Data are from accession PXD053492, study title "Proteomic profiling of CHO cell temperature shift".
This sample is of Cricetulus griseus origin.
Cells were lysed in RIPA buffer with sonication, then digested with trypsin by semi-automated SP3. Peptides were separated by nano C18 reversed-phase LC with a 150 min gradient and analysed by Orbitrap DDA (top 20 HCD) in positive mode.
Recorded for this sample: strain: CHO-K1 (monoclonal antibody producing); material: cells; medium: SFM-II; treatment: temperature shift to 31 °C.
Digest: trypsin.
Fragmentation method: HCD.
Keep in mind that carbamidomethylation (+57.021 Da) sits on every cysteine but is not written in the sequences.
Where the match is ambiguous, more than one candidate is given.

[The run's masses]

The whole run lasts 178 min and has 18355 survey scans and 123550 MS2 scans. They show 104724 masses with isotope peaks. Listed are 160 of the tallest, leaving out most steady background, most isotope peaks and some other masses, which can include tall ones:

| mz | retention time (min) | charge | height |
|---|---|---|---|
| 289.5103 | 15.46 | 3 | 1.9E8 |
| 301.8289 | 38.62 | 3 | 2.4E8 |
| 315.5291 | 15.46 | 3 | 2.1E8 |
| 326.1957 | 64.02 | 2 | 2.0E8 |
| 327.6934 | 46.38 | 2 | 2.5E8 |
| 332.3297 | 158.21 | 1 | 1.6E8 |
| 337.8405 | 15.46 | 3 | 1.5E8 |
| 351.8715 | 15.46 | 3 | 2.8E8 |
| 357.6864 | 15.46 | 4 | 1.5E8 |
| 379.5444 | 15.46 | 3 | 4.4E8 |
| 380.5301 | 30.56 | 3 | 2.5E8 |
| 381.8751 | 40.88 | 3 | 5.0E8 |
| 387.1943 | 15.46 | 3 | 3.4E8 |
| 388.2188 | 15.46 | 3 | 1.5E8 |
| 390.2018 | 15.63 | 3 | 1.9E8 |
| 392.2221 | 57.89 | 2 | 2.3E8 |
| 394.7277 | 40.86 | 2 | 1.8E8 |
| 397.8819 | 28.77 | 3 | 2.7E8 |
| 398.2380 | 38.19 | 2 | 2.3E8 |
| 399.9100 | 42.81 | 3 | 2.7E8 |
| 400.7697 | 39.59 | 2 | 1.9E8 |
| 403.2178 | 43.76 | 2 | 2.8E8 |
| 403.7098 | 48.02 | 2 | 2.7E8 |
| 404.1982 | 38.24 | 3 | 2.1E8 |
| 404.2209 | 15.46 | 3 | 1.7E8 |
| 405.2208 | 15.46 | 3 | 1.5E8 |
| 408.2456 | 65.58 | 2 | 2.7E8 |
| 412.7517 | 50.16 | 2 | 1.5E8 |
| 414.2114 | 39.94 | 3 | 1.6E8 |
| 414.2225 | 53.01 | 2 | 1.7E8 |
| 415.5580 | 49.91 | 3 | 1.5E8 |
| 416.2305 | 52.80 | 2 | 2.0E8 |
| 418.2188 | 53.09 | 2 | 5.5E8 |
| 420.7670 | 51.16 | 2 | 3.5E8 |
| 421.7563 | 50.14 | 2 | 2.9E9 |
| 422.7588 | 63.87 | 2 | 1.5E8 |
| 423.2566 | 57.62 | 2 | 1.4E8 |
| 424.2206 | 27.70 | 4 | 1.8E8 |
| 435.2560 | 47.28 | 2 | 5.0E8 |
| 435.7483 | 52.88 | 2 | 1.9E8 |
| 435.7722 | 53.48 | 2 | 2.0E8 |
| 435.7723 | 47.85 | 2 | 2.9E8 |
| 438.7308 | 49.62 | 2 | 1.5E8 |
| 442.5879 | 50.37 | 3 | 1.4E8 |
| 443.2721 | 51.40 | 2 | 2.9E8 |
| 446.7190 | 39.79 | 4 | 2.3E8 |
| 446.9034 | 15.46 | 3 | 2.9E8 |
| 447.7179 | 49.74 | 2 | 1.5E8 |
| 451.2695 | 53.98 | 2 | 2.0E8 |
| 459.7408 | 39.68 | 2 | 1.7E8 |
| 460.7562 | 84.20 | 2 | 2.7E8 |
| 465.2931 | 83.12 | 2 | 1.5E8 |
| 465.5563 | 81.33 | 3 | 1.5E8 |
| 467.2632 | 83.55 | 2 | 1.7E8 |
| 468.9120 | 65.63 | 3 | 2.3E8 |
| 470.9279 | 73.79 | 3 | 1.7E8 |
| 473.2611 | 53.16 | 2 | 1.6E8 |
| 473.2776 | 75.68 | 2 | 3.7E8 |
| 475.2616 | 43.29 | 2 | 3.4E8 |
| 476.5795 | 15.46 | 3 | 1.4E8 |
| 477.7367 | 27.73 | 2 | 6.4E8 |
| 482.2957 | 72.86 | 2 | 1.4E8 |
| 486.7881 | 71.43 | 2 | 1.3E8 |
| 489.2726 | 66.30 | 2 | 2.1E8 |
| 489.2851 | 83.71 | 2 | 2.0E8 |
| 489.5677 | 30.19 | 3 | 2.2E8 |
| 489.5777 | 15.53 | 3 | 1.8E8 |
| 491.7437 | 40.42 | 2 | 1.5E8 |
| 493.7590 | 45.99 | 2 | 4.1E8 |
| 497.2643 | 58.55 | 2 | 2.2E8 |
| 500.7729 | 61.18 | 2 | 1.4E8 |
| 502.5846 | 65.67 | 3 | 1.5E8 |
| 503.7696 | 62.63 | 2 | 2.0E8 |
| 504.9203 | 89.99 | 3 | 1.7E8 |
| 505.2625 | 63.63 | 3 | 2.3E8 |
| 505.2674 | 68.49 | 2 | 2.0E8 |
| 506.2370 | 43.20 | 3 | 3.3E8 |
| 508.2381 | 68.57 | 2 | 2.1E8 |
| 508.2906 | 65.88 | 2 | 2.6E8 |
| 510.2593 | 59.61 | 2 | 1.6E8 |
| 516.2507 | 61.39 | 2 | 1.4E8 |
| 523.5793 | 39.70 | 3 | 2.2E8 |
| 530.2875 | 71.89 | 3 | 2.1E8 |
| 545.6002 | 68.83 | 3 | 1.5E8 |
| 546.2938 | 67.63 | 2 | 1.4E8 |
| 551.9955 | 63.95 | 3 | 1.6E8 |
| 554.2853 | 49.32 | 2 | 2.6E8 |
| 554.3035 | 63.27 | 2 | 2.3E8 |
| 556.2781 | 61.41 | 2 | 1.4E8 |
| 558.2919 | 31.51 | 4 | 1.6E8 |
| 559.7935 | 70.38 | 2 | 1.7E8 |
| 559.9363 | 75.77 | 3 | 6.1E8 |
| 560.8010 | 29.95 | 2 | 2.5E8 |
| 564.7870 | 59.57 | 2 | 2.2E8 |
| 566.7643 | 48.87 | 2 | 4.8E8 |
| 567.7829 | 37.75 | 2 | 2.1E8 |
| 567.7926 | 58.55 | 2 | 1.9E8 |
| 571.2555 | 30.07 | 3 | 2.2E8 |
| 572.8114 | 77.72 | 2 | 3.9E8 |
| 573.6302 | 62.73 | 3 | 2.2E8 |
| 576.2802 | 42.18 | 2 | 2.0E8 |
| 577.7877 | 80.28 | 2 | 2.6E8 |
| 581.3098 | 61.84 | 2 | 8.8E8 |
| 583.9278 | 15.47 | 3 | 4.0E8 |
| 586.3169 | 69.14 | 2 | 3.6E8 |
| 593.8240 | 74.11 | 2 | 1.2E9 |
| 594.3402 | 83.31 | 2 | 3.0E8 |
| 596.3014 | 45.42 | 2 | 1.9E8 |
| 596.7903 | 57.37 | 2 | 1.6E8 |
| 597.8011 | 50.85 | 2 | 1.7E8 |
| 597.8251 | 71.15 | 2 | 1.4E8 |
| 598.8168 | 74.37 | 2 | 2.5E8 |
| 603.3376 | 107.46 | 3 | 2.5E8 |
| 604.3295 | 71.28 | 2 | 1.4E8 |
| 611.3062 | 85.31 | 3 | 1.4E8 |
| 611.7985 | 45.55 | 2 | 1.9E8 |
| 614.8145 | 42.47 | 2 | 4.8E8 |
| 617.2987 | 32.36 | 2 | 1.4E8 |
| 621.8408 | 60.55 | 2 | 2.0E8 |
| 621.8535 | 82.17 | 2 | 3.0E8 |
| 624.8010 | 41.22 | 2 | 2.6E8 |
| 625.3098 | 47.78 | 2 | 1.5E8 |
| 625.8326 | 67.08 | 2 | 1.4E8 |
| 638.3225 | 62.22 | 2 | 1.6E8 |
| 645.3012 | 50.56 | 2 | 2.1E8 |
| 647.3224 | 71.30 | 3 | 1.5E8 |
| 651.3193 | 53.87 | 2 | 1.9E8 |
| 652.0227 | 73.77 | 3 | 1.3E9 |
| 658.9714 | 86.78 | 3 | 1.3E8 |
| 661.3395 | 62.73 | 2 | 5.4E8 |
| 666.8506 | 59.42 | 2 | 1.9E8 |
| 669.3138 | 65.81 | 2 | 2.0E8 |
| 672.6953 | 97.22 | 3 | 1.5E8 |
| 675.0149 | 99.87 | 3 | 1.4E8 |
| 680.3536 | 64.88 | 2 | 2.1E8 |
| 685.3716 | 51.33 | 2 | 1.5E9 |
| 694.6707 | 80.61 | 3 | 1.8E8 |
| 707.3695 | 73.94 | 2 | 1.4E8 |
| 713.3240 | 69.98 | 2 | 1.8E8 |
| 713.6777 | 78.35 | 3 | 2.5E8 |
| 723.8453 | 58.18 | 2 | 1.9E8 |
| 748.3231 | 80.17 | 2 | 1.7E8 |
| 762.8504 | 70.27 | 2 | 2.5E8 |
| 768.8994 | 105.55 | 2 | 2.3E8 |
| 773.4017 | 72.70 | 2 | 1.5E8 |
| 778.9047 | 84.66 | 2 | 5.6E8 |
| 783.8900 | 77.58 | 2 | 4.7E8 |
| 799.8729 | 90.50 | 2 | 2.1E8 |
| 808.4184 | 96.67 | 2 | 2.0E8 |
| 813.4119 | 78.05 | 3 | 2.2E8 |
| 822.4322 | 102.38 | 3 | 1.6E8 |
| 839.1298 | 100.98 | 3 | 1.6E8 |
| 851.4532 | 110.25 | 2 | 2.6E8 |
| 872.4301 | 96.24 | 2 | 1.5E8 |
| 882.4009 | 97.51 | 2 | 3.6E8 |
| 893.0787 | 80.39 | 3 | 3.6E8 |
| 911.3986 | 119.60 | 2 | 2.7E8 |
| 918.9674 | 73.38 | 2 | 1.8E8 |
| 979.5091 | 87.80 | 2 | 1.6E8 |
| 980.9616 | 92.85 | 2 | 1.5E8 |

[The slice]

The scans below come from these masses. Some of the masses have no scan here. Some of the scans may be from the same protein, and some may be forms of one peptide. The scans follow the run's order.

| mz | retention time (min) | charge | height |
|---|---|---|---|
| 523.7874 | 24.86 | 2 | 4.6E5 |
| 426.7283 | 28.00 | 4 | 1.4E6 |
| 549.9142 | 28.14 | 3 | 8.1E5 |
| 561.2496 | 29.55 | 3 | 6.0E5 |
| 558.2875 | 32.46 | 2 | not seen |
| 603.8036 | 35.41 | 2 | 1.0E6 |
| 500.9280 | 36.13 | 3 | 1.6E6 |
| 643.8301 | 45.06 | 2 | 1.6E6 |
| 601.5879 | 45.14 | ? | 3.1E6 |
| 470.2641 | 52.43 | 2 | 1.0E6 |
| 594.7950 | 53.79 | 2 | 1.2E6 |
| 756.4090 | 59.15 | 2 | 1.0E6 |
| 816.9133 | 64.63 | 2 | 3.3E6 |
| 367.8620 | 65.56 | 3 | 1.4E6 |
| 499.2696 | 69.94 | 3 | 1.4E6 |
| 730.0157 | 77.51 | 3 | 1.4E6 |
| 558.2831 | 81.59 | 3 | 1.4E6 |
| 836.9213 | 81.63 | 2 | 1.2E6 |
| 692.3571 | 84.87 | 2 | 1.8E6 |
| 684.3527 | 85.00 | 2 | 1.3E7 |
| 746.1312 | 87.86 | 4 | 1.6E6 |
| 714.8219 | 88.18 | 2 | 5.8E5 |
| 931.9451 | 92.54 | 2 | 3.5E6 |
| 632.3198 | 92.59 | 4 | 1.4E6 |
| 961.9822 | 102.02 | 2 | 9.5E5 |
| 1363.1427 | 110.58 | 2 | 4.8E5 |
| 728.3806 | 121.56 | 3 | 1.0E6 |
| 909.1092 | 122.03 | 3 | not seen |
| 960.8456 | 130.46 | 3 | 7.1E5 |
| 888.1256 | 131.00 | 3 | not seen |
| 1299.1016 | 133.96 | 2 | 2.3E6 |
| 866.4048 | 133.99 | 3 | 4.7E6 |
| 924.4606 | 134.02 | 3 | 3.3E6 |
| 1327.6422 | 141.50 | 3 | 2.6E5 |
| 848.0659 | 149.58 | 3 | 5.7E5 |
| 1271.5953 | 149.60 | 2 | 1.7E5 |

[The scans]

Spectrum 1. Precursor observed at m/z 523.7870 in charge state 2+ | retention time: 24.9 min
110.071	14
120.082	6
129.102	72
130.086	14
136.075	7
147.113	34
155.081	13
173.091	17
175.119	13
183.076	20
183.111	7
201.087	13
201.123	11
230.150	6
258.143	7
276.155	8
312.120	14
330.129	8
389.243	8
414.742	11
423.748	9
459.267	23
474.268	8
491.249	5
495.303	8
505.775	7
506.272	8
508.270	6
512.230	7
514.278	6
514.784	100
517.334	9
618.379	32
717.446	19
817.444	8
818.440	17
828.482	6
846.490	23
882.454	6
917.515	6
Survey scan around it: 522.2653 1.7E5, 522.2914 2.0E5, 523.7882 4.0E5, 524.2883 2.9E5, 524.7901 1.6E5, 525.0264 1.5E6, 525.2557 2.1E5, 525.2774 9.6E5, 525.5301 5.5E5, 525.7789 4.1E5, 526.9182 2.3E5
Candidate: EAEVTKLEK
Posterior probability: 0.99
Protein: Ankycorbin isoform X1 (Rai14, A0A9J7J9M1)
Interpreted peaks: 147.113 y1 | 276.155 y2 | 389.243 y3 | 517.334 y4 | 618.379 y5 | 717.446 y6 | 846.490 y7 | 423.748 y7++ | 917.515 y8 | 459.267 y8++ | 201.087 b2 | 330.129 b3 | 129.102 y1-H2O | 130.086 y1-NH3 | 258.143 y2-H2O | 828.482 y7-H2O | 414.742 y7-H2O++ | 183.076 b2-H2O | 312.120 b3-H2O | 512.230 b5-H2O | 882.454 b8-H2O | 173.091 a2 | 514.784 parent-H2O++ | 183.111 int. VT-H2O | 201.123 int. VT | 230.150 int. TK

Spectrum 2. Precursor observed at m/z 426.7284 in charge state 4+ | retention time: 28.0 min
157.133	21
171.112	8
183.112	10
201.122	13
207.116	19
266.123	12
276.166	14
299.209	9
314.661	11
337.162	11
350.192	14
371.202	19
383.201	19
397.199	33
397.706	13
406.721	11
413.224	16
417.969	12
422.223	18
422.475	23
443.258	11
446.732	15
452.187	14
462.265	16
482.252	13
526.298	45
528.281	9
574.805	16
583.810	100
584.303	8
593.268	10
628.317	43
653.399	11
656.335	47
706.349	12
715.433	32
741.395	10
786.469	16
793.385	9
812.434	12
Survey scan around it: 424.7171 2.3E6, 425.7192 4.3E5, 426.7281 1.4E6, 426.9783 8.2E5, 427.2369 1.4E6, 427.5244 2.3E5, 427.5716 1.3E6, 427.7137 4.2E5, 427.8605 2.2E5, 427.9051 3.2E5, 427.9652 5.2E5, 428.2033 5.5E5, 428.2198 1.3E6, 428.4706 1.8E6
Candidate: ERELQHVALGGTHTR
Posterior probability: 0.99
Protein: Secretory carrier-associated membrane protein (Scamp3, A0A8C2MZ64)
Interpreted peaks: 276.166 y2 | 413.224 y3 | 207.116 y3++ | 628.317 y6 | 314.661 y6++ | 741.395 y7 | 371.202 y7++ | 812.434 y8 | 406.721 y8++ | 350.192 y10+++ | 528.281 b4 | 656.335 b5 | 793.385 b6 | 397.199 b6++ | 446.732 b7++ | 482.252 b8++ | 706.349 b13-NH3++ | 422.223 parent-H2O++++ | 422.475 parent-NH3++++ | 171.112 int. VA | 266.123 int. QH

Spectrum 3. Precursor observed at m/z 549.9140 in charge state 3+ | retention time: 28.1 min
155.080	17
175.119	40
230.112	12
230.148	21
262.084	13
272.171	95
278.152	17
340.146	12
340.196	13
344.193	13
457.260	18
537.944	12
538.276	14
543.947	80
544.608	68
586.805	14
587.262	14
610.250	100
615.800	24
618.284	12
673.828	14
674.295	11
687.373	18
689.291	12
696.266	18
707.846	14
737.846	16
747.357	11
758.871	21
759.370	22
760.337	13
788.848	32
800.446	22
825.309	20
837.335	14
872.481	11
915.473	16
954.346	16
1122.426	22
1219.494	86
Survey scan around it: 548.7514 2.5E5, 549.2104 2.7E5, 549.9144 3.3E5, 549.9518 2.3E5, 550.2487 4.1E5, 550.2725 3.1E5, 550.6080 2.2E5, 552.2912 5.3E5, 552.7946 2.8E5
Candidate: AGATKPPAEECEEMK
Posterior probability: 0.99
Protein: Ankycorbin isoform X1 (Rai14, A0A9J7J9M1)
Interpreted peaks: 278.152 y2 | 696.266 y5 | 825.309 y6 | 954.346 y7 | 1122.426 y9 | 1219.494 y10 | 610.250 y10++ | 674.295 y11++ | 760.337 y13++ | 788.848 y14++ | 230.112 int. GAT

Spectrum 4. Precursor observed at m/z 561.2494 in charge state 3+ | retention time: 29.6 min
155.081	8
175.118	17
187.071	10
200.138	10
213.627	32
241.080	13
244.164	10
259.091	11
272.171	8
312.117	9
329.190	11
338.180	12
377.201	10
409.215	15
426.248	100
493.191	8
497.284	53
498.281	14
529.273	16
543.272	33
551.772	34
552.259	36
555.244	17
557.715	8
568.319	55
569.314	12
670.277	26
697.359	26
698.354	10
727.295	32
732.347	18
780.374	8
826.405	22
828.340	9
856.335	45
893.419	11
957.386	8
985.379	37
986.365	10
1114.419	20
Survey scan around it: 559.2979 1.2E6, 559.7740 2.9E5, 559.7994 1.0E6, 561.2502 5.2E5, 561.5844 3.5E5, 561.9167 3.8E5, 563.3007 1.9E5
Candidate: RGPDEDGEEEAAPGPR
Posterior probability: 0.99
Protein: Protein tweety homolog (Ttyh3, A0A9J7FXY0)
Interpreted peaks: 175.118 y1 | 272.171 y2 | 329.190 y3 | 426.248 y4 | 213.627 y4++ | 497.284 y5 | 568.319 y6 | 697.359 y7 | 826.405 y8 | 555.244 b5 | 670.277 b6 | 727.295 b7 | 856.335 b8 | 985.379 b9 | 493.191 b9++ | 1114.419 b10 | 557.715 b10++ | 409.215 y4-NH3 | 828.340 a8 | 957.386 a9 | 155.081 int. GP | 187.071 int. GE | 241.080 int. EE-H2O | 259.091 int. EE

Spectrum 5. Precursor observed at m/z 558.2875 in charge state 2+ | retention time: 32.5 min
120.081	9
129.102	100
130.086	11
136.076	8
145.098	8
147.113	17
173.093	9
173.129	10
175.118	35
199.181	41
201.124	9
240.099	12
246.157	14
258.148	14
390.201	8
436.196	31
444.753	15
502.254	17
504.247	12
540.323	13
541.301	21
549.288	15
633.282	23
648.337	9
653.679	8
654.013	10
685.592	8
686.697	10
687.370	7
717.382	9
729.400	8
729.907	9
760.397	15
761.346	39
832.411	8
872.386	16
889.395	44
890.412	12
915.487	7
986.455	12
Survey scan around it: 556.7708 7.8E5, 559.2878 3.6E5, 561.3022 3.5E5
Candidate: LLQQEEEAR
Posterior probability: 0.99
Protein: Inner centromere protein (A0A8C2MS42)
Interpreted peaks: 175.118 y1 | 246.157 y2 | 504.247 y4 | 633.282 y5 | 761.346 y6 | 889.395 y7 | 872.386 y7-NH3 | 436.196 y7-H2O++ | 199.181 a2 | 549.288 parent-H2O++

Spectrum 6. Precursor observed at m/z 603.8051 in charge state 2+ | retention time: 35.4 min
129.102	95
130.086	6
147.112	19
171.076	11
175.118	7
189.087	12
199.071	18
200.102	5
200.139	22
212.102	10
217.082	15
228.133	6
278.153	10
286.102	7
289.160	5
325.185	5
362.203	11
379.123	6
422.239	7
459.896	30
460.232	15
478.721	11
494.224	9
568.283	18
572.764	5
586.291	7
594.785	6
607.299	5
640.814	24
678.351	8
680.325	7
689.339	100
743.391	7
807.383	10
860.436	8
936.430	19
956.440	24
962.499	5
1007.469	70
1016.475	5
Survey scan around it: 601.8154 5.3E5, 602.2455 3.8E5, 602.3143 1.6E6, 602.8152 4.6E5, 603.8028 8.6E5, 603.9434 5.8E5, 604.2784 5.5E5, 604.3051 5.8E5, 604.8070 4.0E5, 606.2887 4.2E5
Candidate: AKAEEALSEMK
Posterior probability: 0.99
Protein: Ankycorbin isoform X1 (Rai14, A0A9J7J9M1)
Interpreted peaks: 147.112 y1 | 278.153 y2 | 494.224 y4 | 678.351 y6 | 807.383 y7 | 936.430 y8 | 1007.469 y9 | 568.283 y10++ | 200.139 b2 | 129.102 y1-H2O | 130.086 y1-NH3

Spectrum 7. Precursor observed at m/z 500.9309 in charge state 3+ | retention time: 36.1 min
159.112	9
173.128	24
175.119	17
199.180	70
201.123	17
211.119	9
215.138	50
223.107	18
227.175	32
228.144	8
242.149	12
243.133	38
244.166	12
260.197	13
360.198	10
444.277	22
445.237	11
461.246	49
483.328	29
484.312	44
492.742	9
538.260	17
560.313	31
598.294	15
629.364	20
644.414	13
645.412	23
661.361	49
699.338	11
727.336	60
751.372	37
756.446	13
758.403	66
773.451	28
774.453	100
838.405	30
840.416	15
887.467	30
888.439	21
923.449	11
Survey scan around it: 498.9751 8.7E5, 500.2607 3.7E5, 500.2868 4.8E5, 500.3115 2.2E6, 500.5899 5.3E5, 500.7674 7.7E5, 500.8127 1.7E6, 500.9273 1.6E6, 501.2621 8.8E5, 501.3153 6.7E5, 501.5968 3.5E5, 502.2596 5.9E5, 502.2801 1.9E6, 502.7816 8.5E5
Candidate: ARPGSEELTVTNAR
Posterior probability: 0.99
Protein: Kinesin-like protein KIFC1 (Q60443)
Interpreted peaks: 175.119 y1 | 360.198 y3 | 461.246 y4 | 560.313 y5 | 661.361 y6 | 774.453 y7 | 228.144 b2 | 598.294 b6 | 727.336 b7 | 840.416 b8 | 211.119 b2-NH3 | 923.449 b9-H2O | 699.338 a7

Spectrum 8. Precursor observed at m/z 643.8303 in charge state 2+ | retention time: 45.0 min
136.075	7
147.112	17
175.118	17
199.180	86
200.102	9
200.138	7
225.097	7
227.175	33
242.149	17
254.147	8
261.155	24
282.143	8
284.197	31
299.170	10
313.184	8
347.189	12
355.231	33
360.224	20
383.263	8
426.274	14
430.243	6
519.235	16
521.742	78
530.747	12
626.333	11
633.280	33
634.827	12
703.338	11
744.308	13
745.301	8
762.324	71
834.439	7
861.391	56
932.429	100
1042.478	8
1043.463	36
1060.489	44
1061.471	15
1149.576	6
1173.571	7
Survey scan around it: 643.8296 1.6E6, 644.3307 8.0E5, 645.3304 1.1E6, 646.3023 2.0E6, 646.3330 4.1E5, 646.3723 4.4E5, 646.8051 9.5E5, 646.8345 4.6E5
Candidate: LLQAVENGDAEK
Posterior probability: 0.99
Protein: Ankycorbin isoform X1 (Rai14, A0A9J7J9M1)
Interpreted peaks: 147.112 y1 | 347.189 y3 | 519.235 y5 | 633.280 y6 | 762.324 y7 | 861.391 y8 | 932.429 y9 | 1060.489 y10 | 530.747 y10++ | 1173.571 y11 | 227.175 b2 | 355.231 b3 | 426.274 b4 | 744.308 y7-H2O | 745.301 y7-NH3 | 1042.478 y10-H2O | 1043.463 y10-NH3 | 521.742 y10-H2O++ | 199.180 a2 | 634.827 parent-H2O++ | 200.102 int. QA | 242.149 int. LQ | 299.170 int. QAV | 313.184 int. LQA

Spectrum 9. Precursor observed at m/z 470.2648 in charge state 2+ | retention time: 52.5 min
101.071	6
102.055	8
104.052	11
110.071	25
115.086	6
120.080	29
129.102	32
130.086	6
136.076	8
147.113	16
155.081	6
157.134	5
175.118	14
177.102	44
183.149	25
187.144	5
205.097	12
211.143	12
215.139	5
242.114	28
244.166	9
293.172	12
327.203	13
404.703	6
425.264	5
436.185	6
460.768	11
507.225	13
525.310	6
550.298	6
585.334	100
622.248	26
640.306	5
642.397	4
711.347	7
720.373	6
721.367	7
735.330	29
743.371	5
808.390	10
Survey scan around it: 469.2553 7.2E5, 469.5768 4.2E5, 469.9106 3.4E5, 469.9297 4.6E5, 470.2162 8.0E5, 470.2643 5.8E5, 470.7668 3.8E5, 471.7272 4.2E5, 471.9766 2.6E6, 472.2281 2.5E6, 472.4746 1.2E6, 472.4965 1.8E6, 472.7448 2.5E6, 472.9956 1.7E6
Candidate: SGPLPIAER
Posterior probability: 0.90
Protein: Exosome complex component 10 (H671_2g6267, A0A061IDI5)
Interpreted peaks: 175.118 y1 | 585.334 y5 | 293.172 y5++ | 242.114 b3 | 102.055 immonium E
Probably co-isolated: GFLDACEK, 2+, precursor 470.21. Ions: 147.113 y1 | 205.097 b2 | 436.185 y3 | 507.225 y4 | 622.248 y5 | 735.330 y6

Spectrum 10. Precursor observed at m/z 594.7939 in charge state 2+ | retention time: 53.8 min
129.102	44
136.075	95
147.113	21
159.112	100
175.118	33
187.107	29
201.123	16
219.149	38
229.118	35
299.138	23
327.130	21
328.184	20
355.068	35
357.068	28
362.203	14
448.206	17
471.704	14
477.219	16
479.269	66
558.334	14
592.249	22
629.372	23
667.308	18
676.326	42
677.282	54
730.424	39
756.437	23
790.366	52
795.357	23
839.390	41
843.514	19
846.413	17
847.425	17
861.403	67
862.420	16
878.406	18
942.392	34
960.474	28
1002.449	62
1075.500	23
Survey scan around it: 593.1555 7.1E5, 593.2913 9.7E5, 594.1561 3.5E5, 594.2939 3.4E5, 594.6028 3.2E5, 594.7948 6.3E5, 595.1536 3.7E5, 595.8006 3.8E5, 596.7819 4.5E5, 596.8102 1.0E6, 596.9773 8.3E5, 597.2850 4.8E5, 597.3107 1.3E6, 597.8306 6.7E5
Candidate: IDVALNDGESR
Posterior probability: 0.99
Protein: VPS26 retromer complex component A (Vps26a, A0A8C2LYK8)
Interpreted peaks: 175.118 y1 | 677.282 y6 | 790.366 y7 | 861.403 y8 | 960.474 y9 | 1075.500 y10 | 229.118 b2 | 328.184 b3 | 201.123 a2

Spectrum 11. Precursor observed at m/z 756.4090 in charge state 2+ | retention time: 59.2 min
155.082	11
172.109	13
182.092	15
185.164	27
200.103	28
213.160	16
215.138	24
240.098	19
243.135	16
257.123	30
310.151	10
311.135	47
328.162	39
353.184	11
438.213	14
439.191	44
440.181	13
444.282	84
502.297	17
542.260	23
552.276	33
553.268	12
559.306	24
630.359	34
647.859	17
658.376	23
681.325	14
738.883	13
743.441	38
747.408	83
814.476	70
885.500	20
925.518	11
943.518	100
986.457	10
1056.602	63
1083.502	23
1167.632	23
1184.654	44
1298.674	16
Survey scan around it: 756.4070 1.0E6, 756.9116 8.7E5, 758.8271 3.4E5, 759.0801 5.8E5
Candidate: QAQQLEALQQQVK
Posterior probability: 0.99
Protein: Ankycorbin isoform X1 (Rai14, A0A9J7J9M1)
Interpreted peaks: 502.297 y4 | 630.359 y5 | 743.441 y6 | 814.476 y7 | 943.518 y8 | 1056.602 y9 | 1184.654 y10 | 200.103 b2 | 328.162 b3 | 1167.632 y10-NH3 | 647.859 y11-H2O++ | 182.092 b2-H2O | 310.151 b3-H2O | 311.135 b3-NH3 | 438.213 b4-H2O | 439.191 b4-NH3 | 552.276 b5-NH3 | 681.325 b6-NH3 | 172.109 a2 | 747.408 parent-H2O++ | 215.138 int. LE-CO | 243.135 int. LE | 257.123 int. QQ
Probably co-isolated: VLNGNQQVVDPSLK, 2+, precursor 755.91. Ions: 213.160 b2 | 444.282 y4 | 559.306 y5 | 658.376 y6 | 885.500 y8 | 1298.674 y12

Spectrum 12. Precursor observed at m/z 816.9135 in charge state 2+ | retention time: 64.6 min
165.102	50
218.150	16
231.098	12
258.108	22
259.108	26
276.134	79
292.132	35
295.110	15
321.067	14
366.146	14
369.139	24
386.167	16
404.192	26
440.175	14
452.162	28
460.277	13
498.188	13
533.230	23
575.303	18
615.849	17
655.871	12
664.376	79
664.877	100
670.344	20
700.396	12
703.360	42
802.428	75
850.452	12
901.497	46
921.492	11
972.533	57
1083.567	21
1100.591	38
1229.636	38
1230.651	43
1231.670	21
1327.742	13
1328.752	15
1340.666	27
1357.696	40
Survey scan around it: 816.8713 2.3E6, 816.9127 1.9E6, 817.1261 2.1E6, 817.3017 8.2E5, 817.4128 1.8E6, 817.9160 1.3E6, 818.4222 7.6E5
Candidate: FQQEQAVVQDELAK
Posterior probability: 0.99
Protein: MICOS complex subunit MIC25 isoform X3 (Chchd6, A0A9J7GHU2)
Interpreted peaks: 218.150 y2 | 460.277 y4 | 575.303 y5 | 703.360 y6 | 802.428 y7 | 901.497 y8 | 972.533 y9 | 1100.591 y10 | 1229.636 y11 | 1357.696 y12 | 276.134 b2 | 404.192 b3 | 533.230 b4 | 1083.567 y10-NH3 | 1340.666 y12-NH3 | 670.344 y12-H2O++ | 259.108 b2-NH3 | 258.108 int. QE | 386.167 int. QQE

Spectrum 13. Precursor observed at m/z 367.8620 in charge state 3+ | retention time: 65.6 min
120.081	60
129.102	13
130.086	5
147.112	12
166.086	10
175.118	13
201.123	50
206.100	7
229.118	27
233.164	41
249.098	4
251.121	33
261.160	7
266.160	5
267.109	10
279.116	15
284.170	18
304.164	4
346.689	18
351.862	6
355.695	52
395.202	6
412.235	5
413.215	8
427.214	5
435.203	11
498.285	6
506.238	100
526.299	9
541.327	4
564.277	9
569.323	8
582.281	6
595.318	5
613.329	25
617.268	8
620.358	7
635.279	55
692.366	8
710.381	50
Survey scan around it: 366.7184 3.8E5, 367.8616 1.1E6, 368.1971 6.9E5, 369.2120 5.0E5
Candidate: MFLPSLEHK
Posterior probability: 0.99
Protein: Exosome complex component 10 (H671_2g6267, A0A061IDI5)
Interpreted peaks: 147.112 y1 | 284.170 y2 | 413.215 y3 | 526.299 y4 | 613.329 y5 | 710.381 y6 | 355.695 y6++ | 412.235 y7++ | 279.116 b2 | 129.102 y1-H2O | 130.086 y1-NH3 | 266.160 y2-H2O | 395.202 y3-H2O | 595.318 y5-H2O | 692.366 y6-H2O | 346.689 y6-H2O++ | 251.121 a2 | 201.123 int. SL | 233.164 int. FL-CO | 249.098 int. EH-H2O | 261.160 int. FL | 267.109 int. EH | 564.277 int. PSLEH | 120.081 immonium F

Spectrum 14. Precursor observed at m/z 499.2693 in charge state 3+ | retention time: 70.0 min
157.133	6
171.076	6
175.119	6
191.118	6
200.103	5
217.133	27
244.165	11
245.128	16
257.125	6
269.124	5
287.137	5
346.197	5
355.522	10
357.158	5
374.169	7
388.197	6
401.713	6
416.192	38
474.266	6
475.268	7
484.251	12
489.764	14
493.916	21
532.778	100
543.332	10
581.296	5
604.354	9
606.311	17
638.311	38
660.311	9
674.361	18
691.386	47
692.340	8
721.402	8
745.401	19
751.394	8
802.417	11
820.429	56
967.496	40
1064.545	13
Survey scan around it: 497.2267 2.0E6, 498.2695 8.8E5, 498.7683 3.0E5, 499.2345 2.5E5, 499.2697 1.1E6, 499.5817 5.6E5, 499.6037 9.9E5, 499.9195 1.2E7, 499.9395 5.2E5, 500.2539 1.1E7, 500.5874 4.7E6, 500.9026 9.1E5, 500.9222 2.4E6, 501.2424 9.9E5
Candidate: KFLPGMAIGYSSPK
Posterior probability: 0.90
Protein: Exosome complex component 10 (H671_2g6267, A0A061IDI5)
Interpreted peaks: 244.165 y2 | 581.296 y5 | 638.311 y6 | 751.394 y7 | 543.332 b5 | 674.361 b6 | 745.401 b7
Probably co-isolated: QSAFPFESGRPFK, 3+, precursor 499.92. Ions: 604.354 y5 | 691.386 y6 | 820.429 y7 | 967.496 y8 | 1064.545 y9

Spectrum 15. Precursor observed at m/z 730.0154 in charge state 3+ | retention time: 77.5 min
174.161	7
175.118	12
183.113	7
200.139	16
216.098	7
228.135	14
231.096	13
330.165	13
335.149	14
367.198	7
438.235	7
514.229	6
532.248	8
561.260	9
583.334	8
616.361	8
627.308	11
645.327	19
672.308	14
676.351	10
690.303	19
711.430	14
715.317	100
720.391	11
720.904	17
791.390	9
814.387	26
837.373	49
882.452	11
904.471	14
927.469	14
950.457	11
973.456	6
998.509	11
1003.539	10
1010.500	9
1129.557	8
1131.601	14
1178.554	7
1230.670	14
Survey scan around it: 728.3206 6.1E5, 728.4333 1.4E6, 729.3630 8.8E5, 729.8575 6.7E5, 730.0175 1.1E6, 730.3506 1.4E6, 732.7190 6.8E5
Candidate: NTTAHFPIQNNLFEEQER
Posterior probability: 0.99
Protein: TRAF-type zinc finger domain-containing protein 1 (H671_4g11811, A0A061I8Z0)
Interpreted peaks: 175.118 y1 | 561.260 y4 | 690.303 y5 | 837.373 y6 | 950.457 y7 | 1178.554 y9 | 216.098 b2 | 672.308 b6 | 882.452 b8 | 1010.500 b9 | 676.351 b12++ | 814.387 b14++
Probably co-isolated: QVVGAVIDEGLTTR, 2+, precursor 729.40. Ions: 228.135 b2 | 791.390 y7 | 904.471 y8 | 1003.539 y9 | 1131.601 y11 | 1230.670 y12

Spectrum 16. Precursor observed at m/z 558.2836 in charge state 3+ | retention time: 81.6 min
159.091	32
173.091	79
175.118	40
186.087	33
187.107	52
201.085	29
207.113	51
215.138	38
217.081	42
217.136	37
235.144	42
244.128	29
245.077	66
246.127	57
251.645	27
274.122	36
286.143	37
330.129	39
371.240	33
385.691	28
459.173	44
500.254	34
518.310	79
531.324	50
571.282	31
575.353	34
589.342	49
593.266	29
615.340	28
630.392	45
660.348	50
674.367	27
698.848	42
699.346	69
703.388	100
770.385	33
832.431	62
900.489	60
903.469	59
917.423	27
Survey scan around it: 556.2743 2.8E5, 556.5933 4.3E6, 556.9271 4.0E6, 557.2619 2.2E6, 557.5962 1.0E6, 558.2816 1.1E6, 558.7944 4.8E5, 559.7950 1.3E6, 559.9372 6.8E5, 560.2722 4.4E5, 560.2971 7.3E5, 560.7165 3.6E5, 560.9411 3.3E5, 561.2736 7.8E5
Candidate: TAAANAAAGAAENAFRVP
Posterior probability: 0.99
Protein: Secretory carrier-associated membrane protein (Scamp3, A0A8C2MZ64)
Interpreted peaks: 215.138 y2 | 371.240 y3 | 518.310 y4 | 589.342 y5 | 703.388 y6 | 832.431 y7 | 903.469 y8 | 173.091 b2 | 244.128 b3 | 500.254 b6 | 571.282 b7 | 699.346 b9 | 770.385 b10

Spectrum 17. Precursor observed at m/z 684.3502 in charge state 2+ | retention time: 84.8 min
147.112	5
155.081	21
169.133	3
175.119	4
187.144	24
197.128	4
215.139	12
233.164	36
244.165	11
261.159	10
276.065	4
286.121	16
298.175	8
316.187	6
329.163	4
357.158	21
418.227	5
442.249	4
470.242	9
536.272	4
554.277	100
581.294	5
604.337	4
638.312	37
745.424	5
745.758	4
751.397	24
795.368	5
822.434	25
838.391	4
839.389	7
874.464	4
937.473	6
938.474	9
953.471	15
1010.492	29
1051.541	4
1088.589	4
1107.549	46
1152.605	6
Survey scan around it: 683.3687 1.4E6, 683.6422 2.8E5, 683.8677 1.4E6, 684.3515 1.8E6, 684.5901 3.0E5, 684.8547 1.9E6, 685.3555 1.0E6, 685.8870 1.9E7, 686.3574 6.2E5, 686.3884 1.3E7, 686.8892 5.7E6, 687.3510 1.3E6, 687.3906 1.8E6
Against scan 14, this peptide measures about 128.10 Da lighter. Recurring here: scan 14's y2, y5, y6 and y7.
Candidate: FLPGMAIGYSSPK
Posterior probability: 0.99
Protein: Exosome complex component 10 (H671_2g6267, A0A061IDI5)
Interpreted peaks: 147.112 y1 | 244.165 y2 | 418.227 y4 | 581.294 y5 | 638.312 y6 | 751.397 y7 | 822.434 y8 | 953.471 y9 | 1010.492 y10 | 1107.549 y11 | 554.277 y11++ | 261.159 b2 | 233.164 a2 | 155.081 int. PG | 286.121 int. PGM | 357.158 int. PGMA | 470.242 int. PGMAI

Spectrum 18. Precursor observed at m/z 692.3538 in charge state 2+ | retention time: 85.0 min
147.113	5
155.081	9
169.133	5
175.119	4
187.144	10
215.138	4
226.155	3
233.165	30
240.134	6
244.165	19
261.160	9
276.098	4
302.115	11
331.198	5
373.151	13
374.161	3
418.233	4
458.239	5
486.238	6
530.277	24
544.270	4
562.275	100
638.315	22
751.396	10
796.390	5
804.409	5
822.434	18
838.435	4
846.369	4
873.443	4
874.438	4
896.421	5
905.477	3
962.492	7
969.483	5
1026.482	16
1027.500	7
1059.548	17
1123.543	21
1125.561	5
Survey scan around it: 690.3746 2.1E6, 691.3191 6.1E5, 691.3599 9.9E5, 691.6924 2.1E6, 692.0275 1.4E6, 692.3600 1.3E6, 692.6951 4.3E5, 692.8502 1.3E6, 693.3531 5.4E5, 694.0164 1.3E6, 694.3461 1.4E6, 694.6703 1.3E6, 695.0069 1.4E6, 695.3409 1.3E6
Relative to scan 17, this peptide measures about 16.01 Da heavier. Recurring here: scan 17's b2, y1, y2, y4, y6, y7 and y8. Shifted by that mass: scan 17's y9 to 969.483, y10 to 1026.482, y11 to 1123.543.
Candidate: FLPGM(ox)AIGYSSPK
Posterior probability: 0.99
Protein: Exosome complex component 10 (H671_2g6267, A0A061IDI5)
Interpreted peaks: 147.113 y1 | 244.165 y2 | 331.198 y3 | 418.233 y4 | 638.315 y6 | 751.396 y7 | 822.434 y8 | 969.483 y9 | 1026.482 y10 | 1123.543 y11 | 261.160 b2 | 562.275 b5 | 226.155 y2-H2O | 905.477 y9-CH4SO | 962.492 y10-CH4SO | 1059.548 y11-CH4SO | 233.165 a2 | 155.081 int. PG | 302.115 int. PGM(ox) | 373.151 int. PGM(ox)A | 486.238 int. PGM(ox)AI

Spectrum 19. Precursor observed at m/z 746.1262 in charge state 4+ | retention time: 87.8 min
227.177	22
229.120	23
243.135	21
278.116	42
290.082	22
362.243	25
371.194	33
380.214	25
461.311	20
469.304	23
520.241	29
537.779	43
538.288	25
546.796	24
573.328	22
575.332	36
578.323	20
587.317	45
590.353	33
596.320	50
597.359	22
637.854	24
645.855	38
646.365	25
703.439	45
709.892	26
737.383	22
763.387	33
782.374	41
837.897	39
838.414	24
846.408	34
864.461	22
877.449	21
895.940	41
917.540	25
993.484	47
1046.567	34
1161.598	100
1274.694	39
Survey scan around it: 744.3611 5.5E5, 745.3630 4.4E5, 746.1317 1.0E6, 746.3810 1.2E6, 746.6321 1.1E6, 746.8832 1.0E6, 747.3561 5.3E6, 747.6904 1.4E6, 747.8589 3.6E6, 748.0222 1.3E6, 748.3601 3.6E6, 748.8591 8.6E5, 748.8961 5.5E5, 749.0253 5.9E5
Candidate: EVVKHPSVESVVQCEIDEDVIEVSKK
Posterior probability: 0.90
Protein: Exosome complex component 10 (H671_2g6267, A0A061IDI5)
Interpreted peaks: 362.243 y3 | 461.311 y4 | 590.353 y5 | 703.439 y6 | 917.540 y8 | 1046.567 y9 | 1161.598 y10 | 1274.694 y11 | 637.854 y11++ | 782.374 y13++ | 846.408 y14++ | 895.940 y15++ | 229.120 b2 | 546.796 b10++ | 596.320 b11++ | 645.855 b12++ | 709.892 b13++ | 573.328 y5-NH3 | 837.897 y14-NH3++ | 575.332 b5-H2O | 380.214 b7-H2O++ | 537.779 b10-H2O++ | 538.288 b10-NH3++ | 587.317 b11-H2O++ | 243.135 int. EI | 290.082 int. CE

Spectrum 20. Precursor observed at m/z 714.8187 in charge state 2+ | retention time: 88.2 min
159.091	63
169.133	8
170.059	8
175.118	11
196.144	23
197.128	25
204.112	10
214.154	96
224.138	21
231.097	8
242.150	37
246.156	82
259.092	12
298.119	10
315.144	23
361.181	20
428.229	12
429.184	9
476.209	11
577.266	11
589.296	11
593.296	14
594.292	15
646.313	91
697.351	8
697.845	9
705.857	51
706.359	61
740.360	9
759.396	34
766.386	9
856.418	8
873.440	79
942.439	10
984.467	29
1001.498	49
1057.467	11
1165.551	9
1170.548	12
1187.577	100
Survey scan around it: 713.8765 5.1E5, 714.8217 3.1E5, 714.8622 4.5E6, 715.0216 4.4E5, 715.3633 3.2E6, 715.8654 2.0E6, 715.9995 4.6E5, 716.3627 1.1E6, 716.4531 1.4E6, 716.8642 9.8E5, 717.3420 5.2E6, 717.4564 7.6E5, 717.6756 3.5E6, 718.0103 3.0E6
Candidate: EELDAMFPEGYK
Posterior probability: 0.75
Protein: Splicing factor 3B subunit 1 (Sf3b1, G3HL16), if the peptide is right
Interpreted peaks: 593.296 y5 | 740.360 y6 | 942.439 y8 | 1057.467 y9 | 1170.548 y10 | 259.092 b2 | 577.266 y10-NH3++ | 231.097 a2

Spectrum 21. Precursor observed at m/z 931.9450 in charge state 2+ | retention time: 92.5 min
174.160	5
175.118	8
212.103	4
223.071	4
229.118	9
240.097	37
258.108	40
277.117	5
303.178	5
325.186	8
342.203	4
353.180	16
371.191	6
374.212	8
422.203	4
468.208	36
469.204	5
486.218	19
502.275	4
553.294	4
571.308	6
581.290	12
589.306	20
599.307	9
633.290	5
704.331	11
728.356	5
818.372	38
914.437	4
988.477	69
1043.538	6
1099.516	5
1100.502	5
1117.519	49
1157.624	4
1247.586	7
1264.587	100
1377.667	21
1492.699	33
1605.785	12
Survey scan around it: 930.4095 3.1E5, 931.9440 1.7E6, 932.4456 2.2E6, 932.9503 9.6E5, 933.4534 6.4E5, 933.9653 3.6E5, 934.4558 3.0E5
Candidate: EQIDIFEGINDSQAQR
Posterior probability: 0.99
Protein: Succinate--CoA ligase [GDP-forming] subunit beta, mitochondrial (SUCLG2, A0A061I209)
Interpreted peaks: 175.118 y1 | 303.178 y2 | 374.212 y3 | 502.275 y4 | 589.306 y5 | 704.331 y6 | 818.372 y7 | 988.477 y9 | 1117.519 y10 | 1264.587 y11 | 1377.667 y12 | 1492.699 y13 | 1605.785 y14 | 258.108 b2 | 371.191 b3 | 486.218 b4 | 599.307 b5 | 1099.516 y10-H2O | 1100.502 y10-NH3 | 240.097 b2-H2O | 353.180 b3-H2O | 468.208 b4-H2O | 581.290 b5-H2O | 728.356 b6-H2O | 571.308 a5 | 229.118 int. ID | 277.117 int. FE | 342.203 int. IDI

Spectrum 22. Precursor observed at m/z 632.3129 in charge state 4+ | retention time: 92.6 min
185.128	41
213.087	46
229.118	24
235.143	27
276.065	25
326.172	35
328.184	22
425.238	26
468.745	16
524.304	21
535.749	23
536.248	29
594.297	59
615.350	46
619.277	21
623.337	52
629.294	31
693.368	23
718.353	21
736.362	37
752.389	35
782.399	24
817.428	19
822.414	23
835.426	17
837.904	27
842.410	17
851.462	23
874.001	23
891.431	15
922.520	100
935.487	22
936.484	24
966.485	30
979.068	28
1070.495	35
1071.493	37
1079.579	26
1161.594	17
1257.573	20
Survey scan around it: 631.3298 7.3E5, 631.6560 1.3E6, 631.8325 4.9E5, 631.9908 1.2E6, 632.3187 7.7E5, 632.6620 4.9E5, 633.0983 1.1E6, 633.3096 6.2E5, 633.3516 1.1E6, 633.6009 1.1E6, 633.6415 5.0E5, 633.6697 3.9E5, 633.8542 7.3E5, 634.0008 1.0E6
Candidate: HPSVESVVQCEIDEDVIEVSKK
Posterior probability: 0.60
Protein: Exosome complex component 10 (H671_2g6267, A0A061IDI5), if the peptide is right
Interpreted peaks: 1161.594 y10 | 736.362 b7 | 835.426 b8 | 693.368 y12-H2O++ | 837.904 y14-NH3++ | 936.484 y16-H2O++ | 619.277 b6-H2O | 718.353 b7-H2O | 817.428 b8-H2O

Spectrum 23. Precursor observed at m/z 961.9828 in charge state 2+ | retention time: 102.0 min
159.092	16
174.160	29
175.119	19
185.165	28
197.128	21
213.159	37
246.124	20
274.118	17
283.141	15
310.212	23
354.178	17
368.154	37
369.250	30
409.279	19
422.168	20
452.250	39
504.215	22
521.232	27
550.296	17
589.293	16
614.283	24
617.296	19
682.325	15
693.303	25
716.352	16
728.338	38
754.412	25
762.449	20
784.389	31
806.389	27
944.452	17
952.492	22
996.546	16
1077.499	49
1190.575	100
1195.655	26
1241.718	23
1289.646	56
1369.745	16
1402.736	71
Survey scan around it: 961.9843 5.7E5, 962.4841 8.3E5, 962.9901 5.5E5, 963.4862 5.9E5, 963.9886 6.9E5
Candidate: SYGNVLVLDGVIQCTER
Posterior probability: 0.99
Protein: Exosome complex component 10 (H671_2g6267, A0A061IDI5)
Interpreted peaks: 175.119 y1 | 693.303 y5 | 806.389 y6 | 1077.499 y9 | 1190.575 y10 | 1289.646 y11 | 1402.736 y12 | 422.168 b4 | 521.232 b5 | 944.452 y8-H2O | 504.215 b5-NH3 | 617.296 b6-NH3 | 716.352 b7-NH3 | 185.165 int. VL-CO | 213.159 int. VL

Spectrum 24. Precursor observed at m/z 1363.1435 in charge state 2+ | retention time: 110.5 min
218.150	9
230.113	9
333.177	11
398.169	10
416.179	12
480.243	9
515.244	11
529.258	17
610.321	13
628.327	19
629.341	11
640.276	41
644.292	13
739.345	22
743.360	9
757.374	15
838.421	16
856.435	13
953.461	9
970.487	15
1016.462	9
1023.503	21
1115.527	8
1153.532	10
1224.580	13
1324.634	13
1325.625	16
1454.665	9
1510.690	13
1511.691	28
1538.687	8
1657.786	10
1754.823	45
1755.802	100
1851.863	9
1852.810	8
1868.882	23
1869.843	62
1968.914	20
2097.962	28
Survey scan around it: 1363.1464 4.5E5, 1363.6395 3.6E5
Candidate: IDATQVEVNPFGETAEGQ(deam)VVCFDAK
Posterior probability: 0.35
Protein: Succinate--CoA ligase [GDP-forming] subunit beta, mitochondrial (SUCLG2, A0A061I209), if the peptide is right
Interpreted peaks: 218.150 y2 | 333.177 y3 | 480.243 y4 | 640.276 y5 | 739.345 y6 | 838.421 y7 | 1153.532 y10 | 1224.580 y11 | 1325.625 y12 | 1454.665 y13 | 1511.691 y14 | 1755.802 y16 | 1869.843 y17 | 1968.914 y18 | 2097.962 y19 | 529.258 b5 | 628.327 b6 | 757.374 b7 | 856.435 b8 | 970.487 b9 | 1852.810 y17-NH3 | 610.321 b6-H2O | 953.461 b9-NH3 | 230.113 int. TQ | 416.179 int. DATQ

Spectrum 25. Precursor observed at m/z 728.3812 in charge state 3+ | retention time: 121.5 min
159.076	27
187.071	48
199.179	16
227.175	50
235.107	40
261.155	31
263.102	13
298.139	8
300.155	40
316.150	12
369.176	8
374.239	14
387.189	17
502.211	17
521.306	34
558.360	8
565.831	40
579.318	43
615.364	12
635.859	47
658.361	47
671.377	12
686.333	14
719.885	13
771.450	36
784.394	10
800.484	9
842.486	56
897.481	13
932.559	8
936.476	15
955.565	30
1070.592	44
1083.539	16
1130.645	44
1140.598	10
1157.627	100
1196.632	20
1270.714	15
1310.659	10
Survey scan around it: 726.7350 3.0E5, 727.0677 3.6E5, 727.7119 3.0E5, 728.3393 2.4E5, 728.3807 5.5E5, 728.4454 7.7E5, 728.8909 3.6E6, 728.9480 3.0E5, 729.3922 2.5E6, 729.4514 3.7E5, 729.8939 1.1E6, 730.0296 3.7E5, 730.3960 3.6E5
Candidate: DFLTLHGLQDDQDLQALLK
Posterior probability: 0.60
Protein: Phosphoinositide phospholipase C (Plcd1, A0A8C2M9P5), if the peptide is right
Interpreted peaks: 800.484 y7 | 263.102 b2 | 784.394 b7 | 897.481 b8 | 1140.598 y10-H2O | 719.885 y13-H2O++ | 235.107 a2
Probably co-isolated: DALSDLALHFLNK, 2+, precursor 728.89. Ions: 187.071 b2 | 261.155 y2 | 300.155 b3 | 374.239 y3 | 387.189 b4 | 502.211 b5 | 521.306 y4 | 686.333 b7 | 771.450 y6 | 842.486 y7 | 936.476 b9 | 1070.592 y9 | 1157.627 y10 | 1196.632 b11 | 1270.714 y11

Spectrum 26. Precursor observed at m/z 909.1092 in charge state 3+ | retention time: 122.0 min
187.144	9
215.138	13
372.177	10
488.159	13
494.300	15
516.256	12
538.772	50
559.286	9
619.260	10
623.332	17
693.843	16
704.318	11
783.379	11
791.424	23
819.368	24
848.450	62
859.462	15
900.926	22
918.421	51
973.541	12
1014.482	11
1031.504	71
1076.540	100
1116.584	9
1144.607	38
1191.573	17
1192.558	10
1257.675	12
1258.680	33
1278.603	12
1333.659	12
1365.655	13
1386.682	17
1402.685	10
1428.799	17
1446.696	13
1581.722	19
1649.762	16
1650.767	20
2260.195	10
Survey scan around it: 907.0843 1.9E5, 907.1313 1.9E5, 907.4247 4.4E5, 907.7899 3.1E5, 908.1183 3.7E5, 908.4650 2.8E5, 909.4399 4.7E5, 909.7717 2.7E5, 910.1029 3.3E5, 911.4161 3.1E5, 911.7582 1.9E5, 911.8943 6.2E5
Candidate: KNQDAFDVIITDSSDPMGPAESLFK
Posterior probability: 0.90
Protein: Exosome complex component 10 (H671_2g6267, A0A061IDI5)
Interpreted peaks: 494.300 y4 | 623.332 y5 | 791.424 y7 | 848.450 y8 | 1076.540 y10 | 538.772 y10++ | 1191.573 y11 | 1278.603 y12 | 1365.655 y13 | 1581.722 y15 | 819.368 b7 | 918.421 b8 | 1031.504 b9 | 516.256 b9++ | 1144.607 b10 | 1649.762 b15 | 1014.482 b9-NH3 | 187.144 int. IT-CO | 215.138 int. IT | 1650.767 b15 isotope

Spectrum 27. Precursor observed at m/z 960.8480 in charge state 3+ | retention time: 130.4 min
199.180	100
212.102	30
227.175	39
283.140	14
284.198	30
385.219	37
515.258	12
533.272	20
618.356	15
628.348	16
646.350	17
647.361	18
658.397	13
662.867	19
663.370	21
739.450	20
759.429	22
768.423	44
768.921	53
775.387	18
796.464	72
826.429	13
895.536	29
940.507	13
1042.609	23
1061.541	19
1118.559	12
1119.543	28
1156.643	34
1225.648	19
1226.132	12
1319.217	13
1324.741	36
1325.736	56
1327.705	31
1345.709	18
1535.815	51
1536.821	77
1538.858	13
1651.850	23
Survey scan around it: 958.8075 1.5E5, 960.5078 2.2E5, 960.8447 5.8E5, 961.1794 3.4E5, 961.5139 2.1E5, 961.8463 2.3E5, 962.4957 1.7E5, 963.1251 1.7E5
Candidate: IIGFGSALLEEVDPN(deam)PANFVGAGIIHTK
Posterior probability: 0.85
Protein: AP-2 complex subunit alpha (Ap2a2, G3I3I0)
Interpreted peaks: 385.219 y3 | 739.450 y7 | 796.464 y8 | 895.536 y9 | 1042.609 y10 | 1156.643 y11 | 1324.741 y13 | 662.867 y13++ | 1536.821 y15 | 768.921 y15++ | 1651.850 y16 | 826.429 y16++ | 1061.541 y20++ | 1225.648 y24++ | 227.175 b2 | 284.198 b3 | 646.350 b7 | 759.429 b8 | 628.348 b7-H2O | 199.180 a2 | 283.140 int. PAN | 663.370 y13++ isotope | 1325.736 y13 isotope

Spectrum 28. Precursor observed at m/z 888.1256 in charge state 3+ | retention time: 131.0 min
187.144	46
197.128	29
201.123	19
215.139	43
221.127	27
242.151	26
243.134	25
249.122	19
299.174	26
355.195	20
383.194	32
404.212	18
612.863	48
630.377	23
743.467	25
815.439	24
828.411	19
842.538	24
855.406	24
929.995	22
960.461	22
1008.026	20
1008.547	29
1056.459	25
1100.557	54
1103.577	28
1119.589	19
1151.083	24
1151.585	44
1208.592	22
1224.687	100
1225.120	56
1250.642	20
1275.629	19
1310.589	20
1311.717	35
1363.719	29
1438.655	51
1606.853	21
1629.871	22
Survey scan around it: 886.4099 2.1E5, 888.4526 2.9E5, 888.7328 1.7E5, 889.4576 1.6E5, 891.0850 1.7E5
Candidate: ITFTGEADQAPGVEPGDIVLLLQEK + a sodium ion in place of a proton (+21.982 Da) (site open)
Posterior probability: 0.40
Protein: DnaJ homolog subfamily A member 2 (Dnaja2, A0A8C2MJR1), if the peptide is right
Interpreted peaks: 404.212 y3 | 630.377 y5 | 743.467 y6 | 842.538 y7 | 612.863 y11++ | 1100.557 y21++ | 1151.083 y22++ | 215.139 b2 | 1056.459 b10 | 1438.655 b14 | 197.128 b2-H2O | 187.144 a2 | 383.194 int. PGVE | 1151.585 y22++ isotope

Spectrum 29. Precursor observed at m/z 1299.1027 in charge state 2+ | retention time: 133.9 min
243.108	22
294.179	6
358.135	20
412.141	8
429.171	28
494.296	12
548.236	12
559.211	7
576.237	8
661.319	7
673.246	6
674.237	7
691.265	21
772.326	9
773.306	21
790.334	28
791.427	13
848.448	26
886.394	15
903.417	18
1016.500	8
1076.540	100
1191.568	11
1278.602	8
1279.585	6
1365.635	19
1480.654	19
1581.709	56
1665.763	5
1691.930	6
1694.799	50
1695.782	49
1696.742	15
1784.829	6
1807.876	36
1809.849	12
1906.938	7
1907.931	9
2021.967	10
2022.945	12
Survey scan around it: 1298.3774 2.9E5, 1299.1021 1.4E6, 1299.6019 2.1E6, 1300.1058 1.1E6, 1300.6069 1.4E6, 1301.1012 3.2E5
Against scan 26, this peptide measures about 128.11 Da lighter. The peaks in common include scan 26's y4, y7, y8, y10, y11, y12, y13 and y15. Moved by the same mass: scan 26's b7 to 691.265 (b6 here), b10 to 1016.500 (b9 here).
Candidate: NQDAFDVIITDSSDPMGPAESLFK
Posterior probability: 0.99
Protein: Exosome complex component 10 (H671_2g6267, A0A061IDI5)
Interpreted peaks: 294.179 y2 | 494.296 y4 | 791.427 y7 | 848.448 y8 | 1076.540 y10 | 1191.568 y11 | 1278.602 y12 | 1365.635 y13 | 1480.654 y14 | 1581.709 y15 | 1694.799 y16 | 1807.876 y17 | 1906.938 y18 | 2021.967 y19 | 243.108 b2 | 358.135 b3 | 429.171 b4 | 576.237 b5 | 691.265 b6 | 790.334 b7 | 903.417 b8 | 1016.500 b9 | 412.141 b4-NH3 | 559.211 b5-NH3 | 674.237 b6-NH3 | 772.326 b7-H2O | 773.306 b7-NH3 | 886.394 b8-NH3 | 1907.931 y18 isotope

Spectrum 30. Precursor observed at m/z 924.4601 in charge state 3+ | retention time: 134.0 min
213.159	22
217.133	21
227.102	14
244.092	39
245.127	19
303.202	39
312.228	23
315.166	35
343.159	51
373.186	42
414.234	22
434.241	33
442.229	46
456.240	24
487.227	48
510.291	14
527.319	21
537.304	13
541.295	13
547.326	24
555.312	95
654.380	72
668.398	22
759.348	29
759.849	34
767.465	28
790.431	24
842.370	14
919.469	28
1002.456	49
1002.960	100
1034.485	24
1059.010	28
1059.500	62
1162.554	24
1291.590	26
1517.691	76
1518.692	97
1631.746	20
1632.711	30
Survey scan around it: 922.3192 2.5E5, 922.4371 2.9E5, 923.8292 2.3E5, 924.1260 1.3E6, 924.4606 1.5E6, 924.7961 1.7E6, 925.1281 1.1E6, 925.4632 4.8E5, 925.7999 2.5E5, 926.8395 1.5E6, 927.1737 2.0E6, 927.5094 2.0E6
Candidate: AGDVVLVIPFQNPEEQDEGWLMGVK picked at isotope +1
Posterior probability: 0.75
Alternative assignments: AGDVVLVIPFQN(deam)PEEQDEGWLMGVK (0.10)
Deamidation and a 13C precursor both add about 1 Da.
Protein: Bridging integrator 1 (Bin1, A0A8C2LVM3)
Interpreted peaks for the leading candidate: 303.202 y3 | 434.241 y4 | 547.326 y5 | 790.431 y7 | 919.469 y8 | 1034.485 y9 | 1162.554 y10 | 1291.590 y11 | 1517.691 y13 | 759.348 y13++ | 1631.746 y14 | 1002.456 y17++ | 1059.010 y18++ | 244.092 b3 | 343.159 b4 | 442.229 b5 | 555.312 b6 | 654.380 b7 | 767.465 b8 | 537.304 b6-H2O | 315.166 a4 | 414.234 a5 | 527.319 a6 | 213.159 int. VL | 217.133 int. PF-CO | 227.102 int. PE | 245.127 int. PF | 312.228 int. VVL | 373.186 int. PFQ | 487.227 int. PFQN | 759.849 y13++ isotope | 1002.960 y17++ isotope | 1518.692 y13 isotope

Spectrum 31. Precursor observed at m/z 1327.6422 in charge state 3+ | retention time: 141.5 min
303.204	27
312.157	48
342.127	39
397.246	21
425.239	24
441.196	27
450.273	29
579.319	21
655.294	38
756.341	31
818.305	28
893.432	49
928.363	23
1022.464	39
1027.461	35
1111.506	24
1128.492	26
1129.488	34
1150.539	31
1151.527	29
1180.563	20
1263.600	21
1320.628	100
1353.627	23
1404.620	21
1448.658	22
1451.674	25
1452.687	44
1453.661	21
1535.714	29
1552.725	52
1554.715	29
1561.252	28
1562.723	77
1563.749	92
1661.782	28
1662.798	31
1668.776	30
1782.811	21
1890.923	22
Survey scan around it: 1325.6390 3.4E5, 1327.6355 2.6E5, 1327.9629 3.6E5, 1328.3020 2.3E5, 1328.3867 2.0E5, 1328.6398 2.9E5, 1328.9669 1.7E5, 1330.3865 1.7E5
Candidate: VDPIPWNQTEGDVTPDEVVDLVNQGLQEGEQEFGVK
Posterior probability: 0.90
Protein: Adenosine deaminase (Ada, G3HLR7)
Interpreted peaks: 303.204 y3 | 450.273 y4 | 579.319 y5 | 893.432 y8 | 1022.464 y9 | 1150.539 y10 | 1263.600 y11 | 1320.628 y12 | 1562.723 y14 | 1661.782 y15 | 312.157 b3 | 425.239 b4 | 1180.563 b10 | 1451.674 b13 | 1552.725 b14 | 1535.714 b14-NH3 | 397.246 a4 | 342.127 int. PDE | 441.196 int. PDEV | 655.294 int. PDEVVD | 1452.687 b13 isotope | 1662.798 y15 isotope

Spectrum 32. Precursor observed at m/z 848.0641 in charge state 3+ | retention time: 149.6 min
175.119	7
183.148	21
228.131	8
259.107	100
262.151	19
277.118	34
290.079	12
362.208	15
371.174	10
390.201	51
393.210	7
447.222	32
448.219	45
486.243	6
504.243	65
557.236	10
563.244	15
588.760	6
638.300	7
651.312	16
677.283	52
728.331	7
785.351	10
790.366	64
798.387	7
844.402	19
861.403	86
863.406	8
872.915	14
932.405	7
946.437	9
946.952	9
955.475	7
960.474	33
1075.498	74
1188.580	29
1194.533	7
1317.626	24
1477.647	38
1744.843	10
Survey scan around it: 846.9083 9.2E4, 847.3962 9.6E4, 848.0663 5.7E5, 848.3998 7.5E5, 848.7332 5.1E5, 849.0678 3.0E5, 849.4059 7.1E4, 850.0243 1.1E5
Compared with scan 10, this peptide measures about 1353.60 Da heavier. Shared peaks include that scan's y1, y6, y7, y8, y9 and y10.
Candidate: (ac)-SFLGGFFGPICEIDVALNDGESR
Posterior probability: 0.99
Protein: VPS26 retromer complex component A (Vps26a, A0A8C2LYK8)
Interpreted peaks: 175.119 y1 | 262.151 y2 | 448.219 y4 | 563.244 y5 | 677.283 y6 | 790.366 y7 | 861.403 y8 | 960.474 y9 | 1075.498 y10 | 1188.580 y11 | 1317.626 y12 | 1477.647 y13 | 844.402 y15++ | 872.915 y16++ | 946.437 y17++ | 277.118 b2 | 390.201 b3 | 447.222 b4 | 504.243 b5 | 651.312 b6 | 798.387 b7 | 259.107 b2-H2O | 362.208 a3 | 228.131 int. LN | 290.079 int. CE | 371.174 int. PIC | 728.331 int. PICEID

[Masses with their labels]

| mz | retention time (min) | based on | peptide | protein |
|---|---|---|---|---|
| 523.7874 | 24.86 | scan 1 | EAEVTKLEK | Rai14 |
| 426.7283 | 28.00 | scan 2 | ERELQHVALGGTHTR | Scamp3 |
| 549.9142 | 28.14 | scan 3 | AGATKPPAEECEEMK | Rai14 |
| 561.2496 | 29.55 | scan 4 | RGPDEDGEEEAAPGPR | Ttyh3 |
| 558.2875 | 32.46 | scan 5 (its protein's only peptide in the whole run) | LLQQEEEAR | Inner centromere protein (A0A8C2MS42) (rests on one peptide) |
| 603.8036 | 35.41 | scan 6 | AKAEEALSEMK | Rai14 |
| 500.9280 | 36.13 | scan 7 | ARPGSEELTVTNAR | Kinesin-like protein KIFC1 (Q60443) |
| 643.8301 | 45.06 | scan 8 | LLQAVENGDAEK | Rai14 |
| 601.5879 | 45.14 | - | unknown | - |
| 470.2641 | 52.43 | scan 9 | SGPLPIAER | Exosome complex component 10 (A0A061IDI5) |
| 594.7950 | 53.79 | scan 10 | IDVALNDGESR | Vps26a |
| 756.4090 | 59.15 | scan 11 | QAQQLEALQQQVK | Rai14 |
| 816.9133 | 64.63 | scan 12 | FQQEQAVVQDELAK | Chchd6 |
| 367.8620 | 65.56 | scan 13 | MFLPSLEHK | Exosome complex component 10 (A0A061IDI5) |
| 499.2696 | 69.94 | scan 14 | KFLPGMAIGYSSPK | Exosome complex component 10 (A0A061IDI5) |
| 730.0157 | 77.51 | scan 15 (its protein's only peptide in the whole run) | NTTAHFPIQNNLFEEQER | TRAF-type zinc finger domain-containing protein 1 (A0A061I8Z0) (rests on one peptide) |
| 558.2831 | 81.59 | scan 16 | TAAANAAAGAAENAFRVP | Scamp3 |
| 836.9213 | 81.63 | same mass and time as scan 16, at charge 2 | TAAANAAAGAAENAFRVP | Scamp3 |
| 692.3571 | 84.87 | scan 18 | FLPGM(ox)AIGYSSPK | Exosome complex component 10 (A0A061IDI5) |
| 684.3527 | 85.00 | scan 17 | FLPGMAIGYSSPK | Exosome complex component 10 (A0A061IDI5) |
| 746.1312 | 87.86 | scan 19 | EVVKHPSVESVVQCEIDEDVIEVSKK | Exosome complex component 10 (A0A061IDI5) |
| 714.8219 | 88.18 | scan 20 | EELDAMFPEGYK (uncertain) | Sf3b1, if the peptide is right |
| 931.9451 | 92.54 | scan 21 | EQIDIFEGINDSQAQR | SUCLG2 |
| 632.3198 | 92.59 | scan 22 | HPSVESVVQCEIDEDVIEVSKK (uncertain) | Exosome complex component 10 (A0A061IDI5), if the peptide is right |
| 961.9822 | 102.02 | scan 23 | SYGNVLVLDGVIQCTER | Exosome complex component 10 (A0A061IDI5) |
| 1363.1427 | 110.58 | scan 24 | IDATQVEVNPFGETAEGQ(deam)VVCFDAK (only a guess) | SUCLG2, if the peptide is right |
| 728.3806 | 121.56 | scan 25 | DFLTLHGLQDDQDLQALLK (uncertain) | Plcd1, if the peptide is right |
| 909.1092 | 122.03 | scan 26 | KNQDAFDVIITDSSDPMGPAESLFK | Exosome complex component 10 (A0A061IDI5) |
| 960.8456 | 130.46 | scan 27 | IIGFGSALLEEVDPN(deam)PANFVGAGIIHTK | Ap2a2 |
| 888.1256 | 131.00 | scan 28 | ITFTGEADQAPGVEPGDIVLLLQEK with a sodium ion in place of a proton (+21.982 Da); the site is not settled (only a guess) | Dnaja2, if the peptide is right |
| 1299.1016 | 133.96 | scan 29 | NQDAFDVIITDSSDPMGPAESLFK | Exosome complex component 10 (A0A061IDI5) |
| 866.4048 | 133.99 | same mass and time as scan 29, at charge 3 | NQDAFDVIITDSSDPMGPAESLFK | Exosome complex component 10 (A0A061IDI5) |
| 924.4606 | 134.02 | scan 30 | AGDVVLVIPFQNPEEQDEGWLMGVK picked at isotope +1 (uncertain) | Bin1 |
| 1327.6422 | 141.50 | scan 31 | VDPIPWNQTEGDVTPDEVVDLVNQGLQEGEQEFGVK | Ada |
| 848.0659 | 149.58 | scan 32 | (ac)-SFLGGFFGPICEIDVALNDGESR | Vps26a |
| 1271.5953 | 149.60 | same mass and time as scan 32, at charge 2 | (ac)-SFLGGFFGPICEIDVALNDGESR | Vps26a |

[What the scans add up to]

- Scans 1, 3, 6, 8 and 11: 5 peptides of Ankycorbin isoform X1 (Rai14, A0A9J7J9M1). These scans cover residues 23-34, 565-579, 691-701, 760-768 and 912-924 of its 978 residues.
- Scans 2 and 16: 2 peptides of Secretory carrier-associated membrane protein (Scamp3, A0A8C2MZ64). These scans cover residues 121-135 and 334-351 of its 351 residues.
- Scans 9, 13, 14, 17, 18, 19, 23, 26 and 29: 8 peptides of Exosome complex component 10 (H671_2g6267, A0A061IDI5). These scans cover residues 593-601, 694-702, 888-904, 940-978 and 992-1016 of its 1165 residues. Scan 22 may belong here too.
- Scans 10 and 32: 2 peptides of VPS26 retromer complex component A (Vps26a, A0A8C2LYK8). These scans cover residues 34-56 of its 359 residues.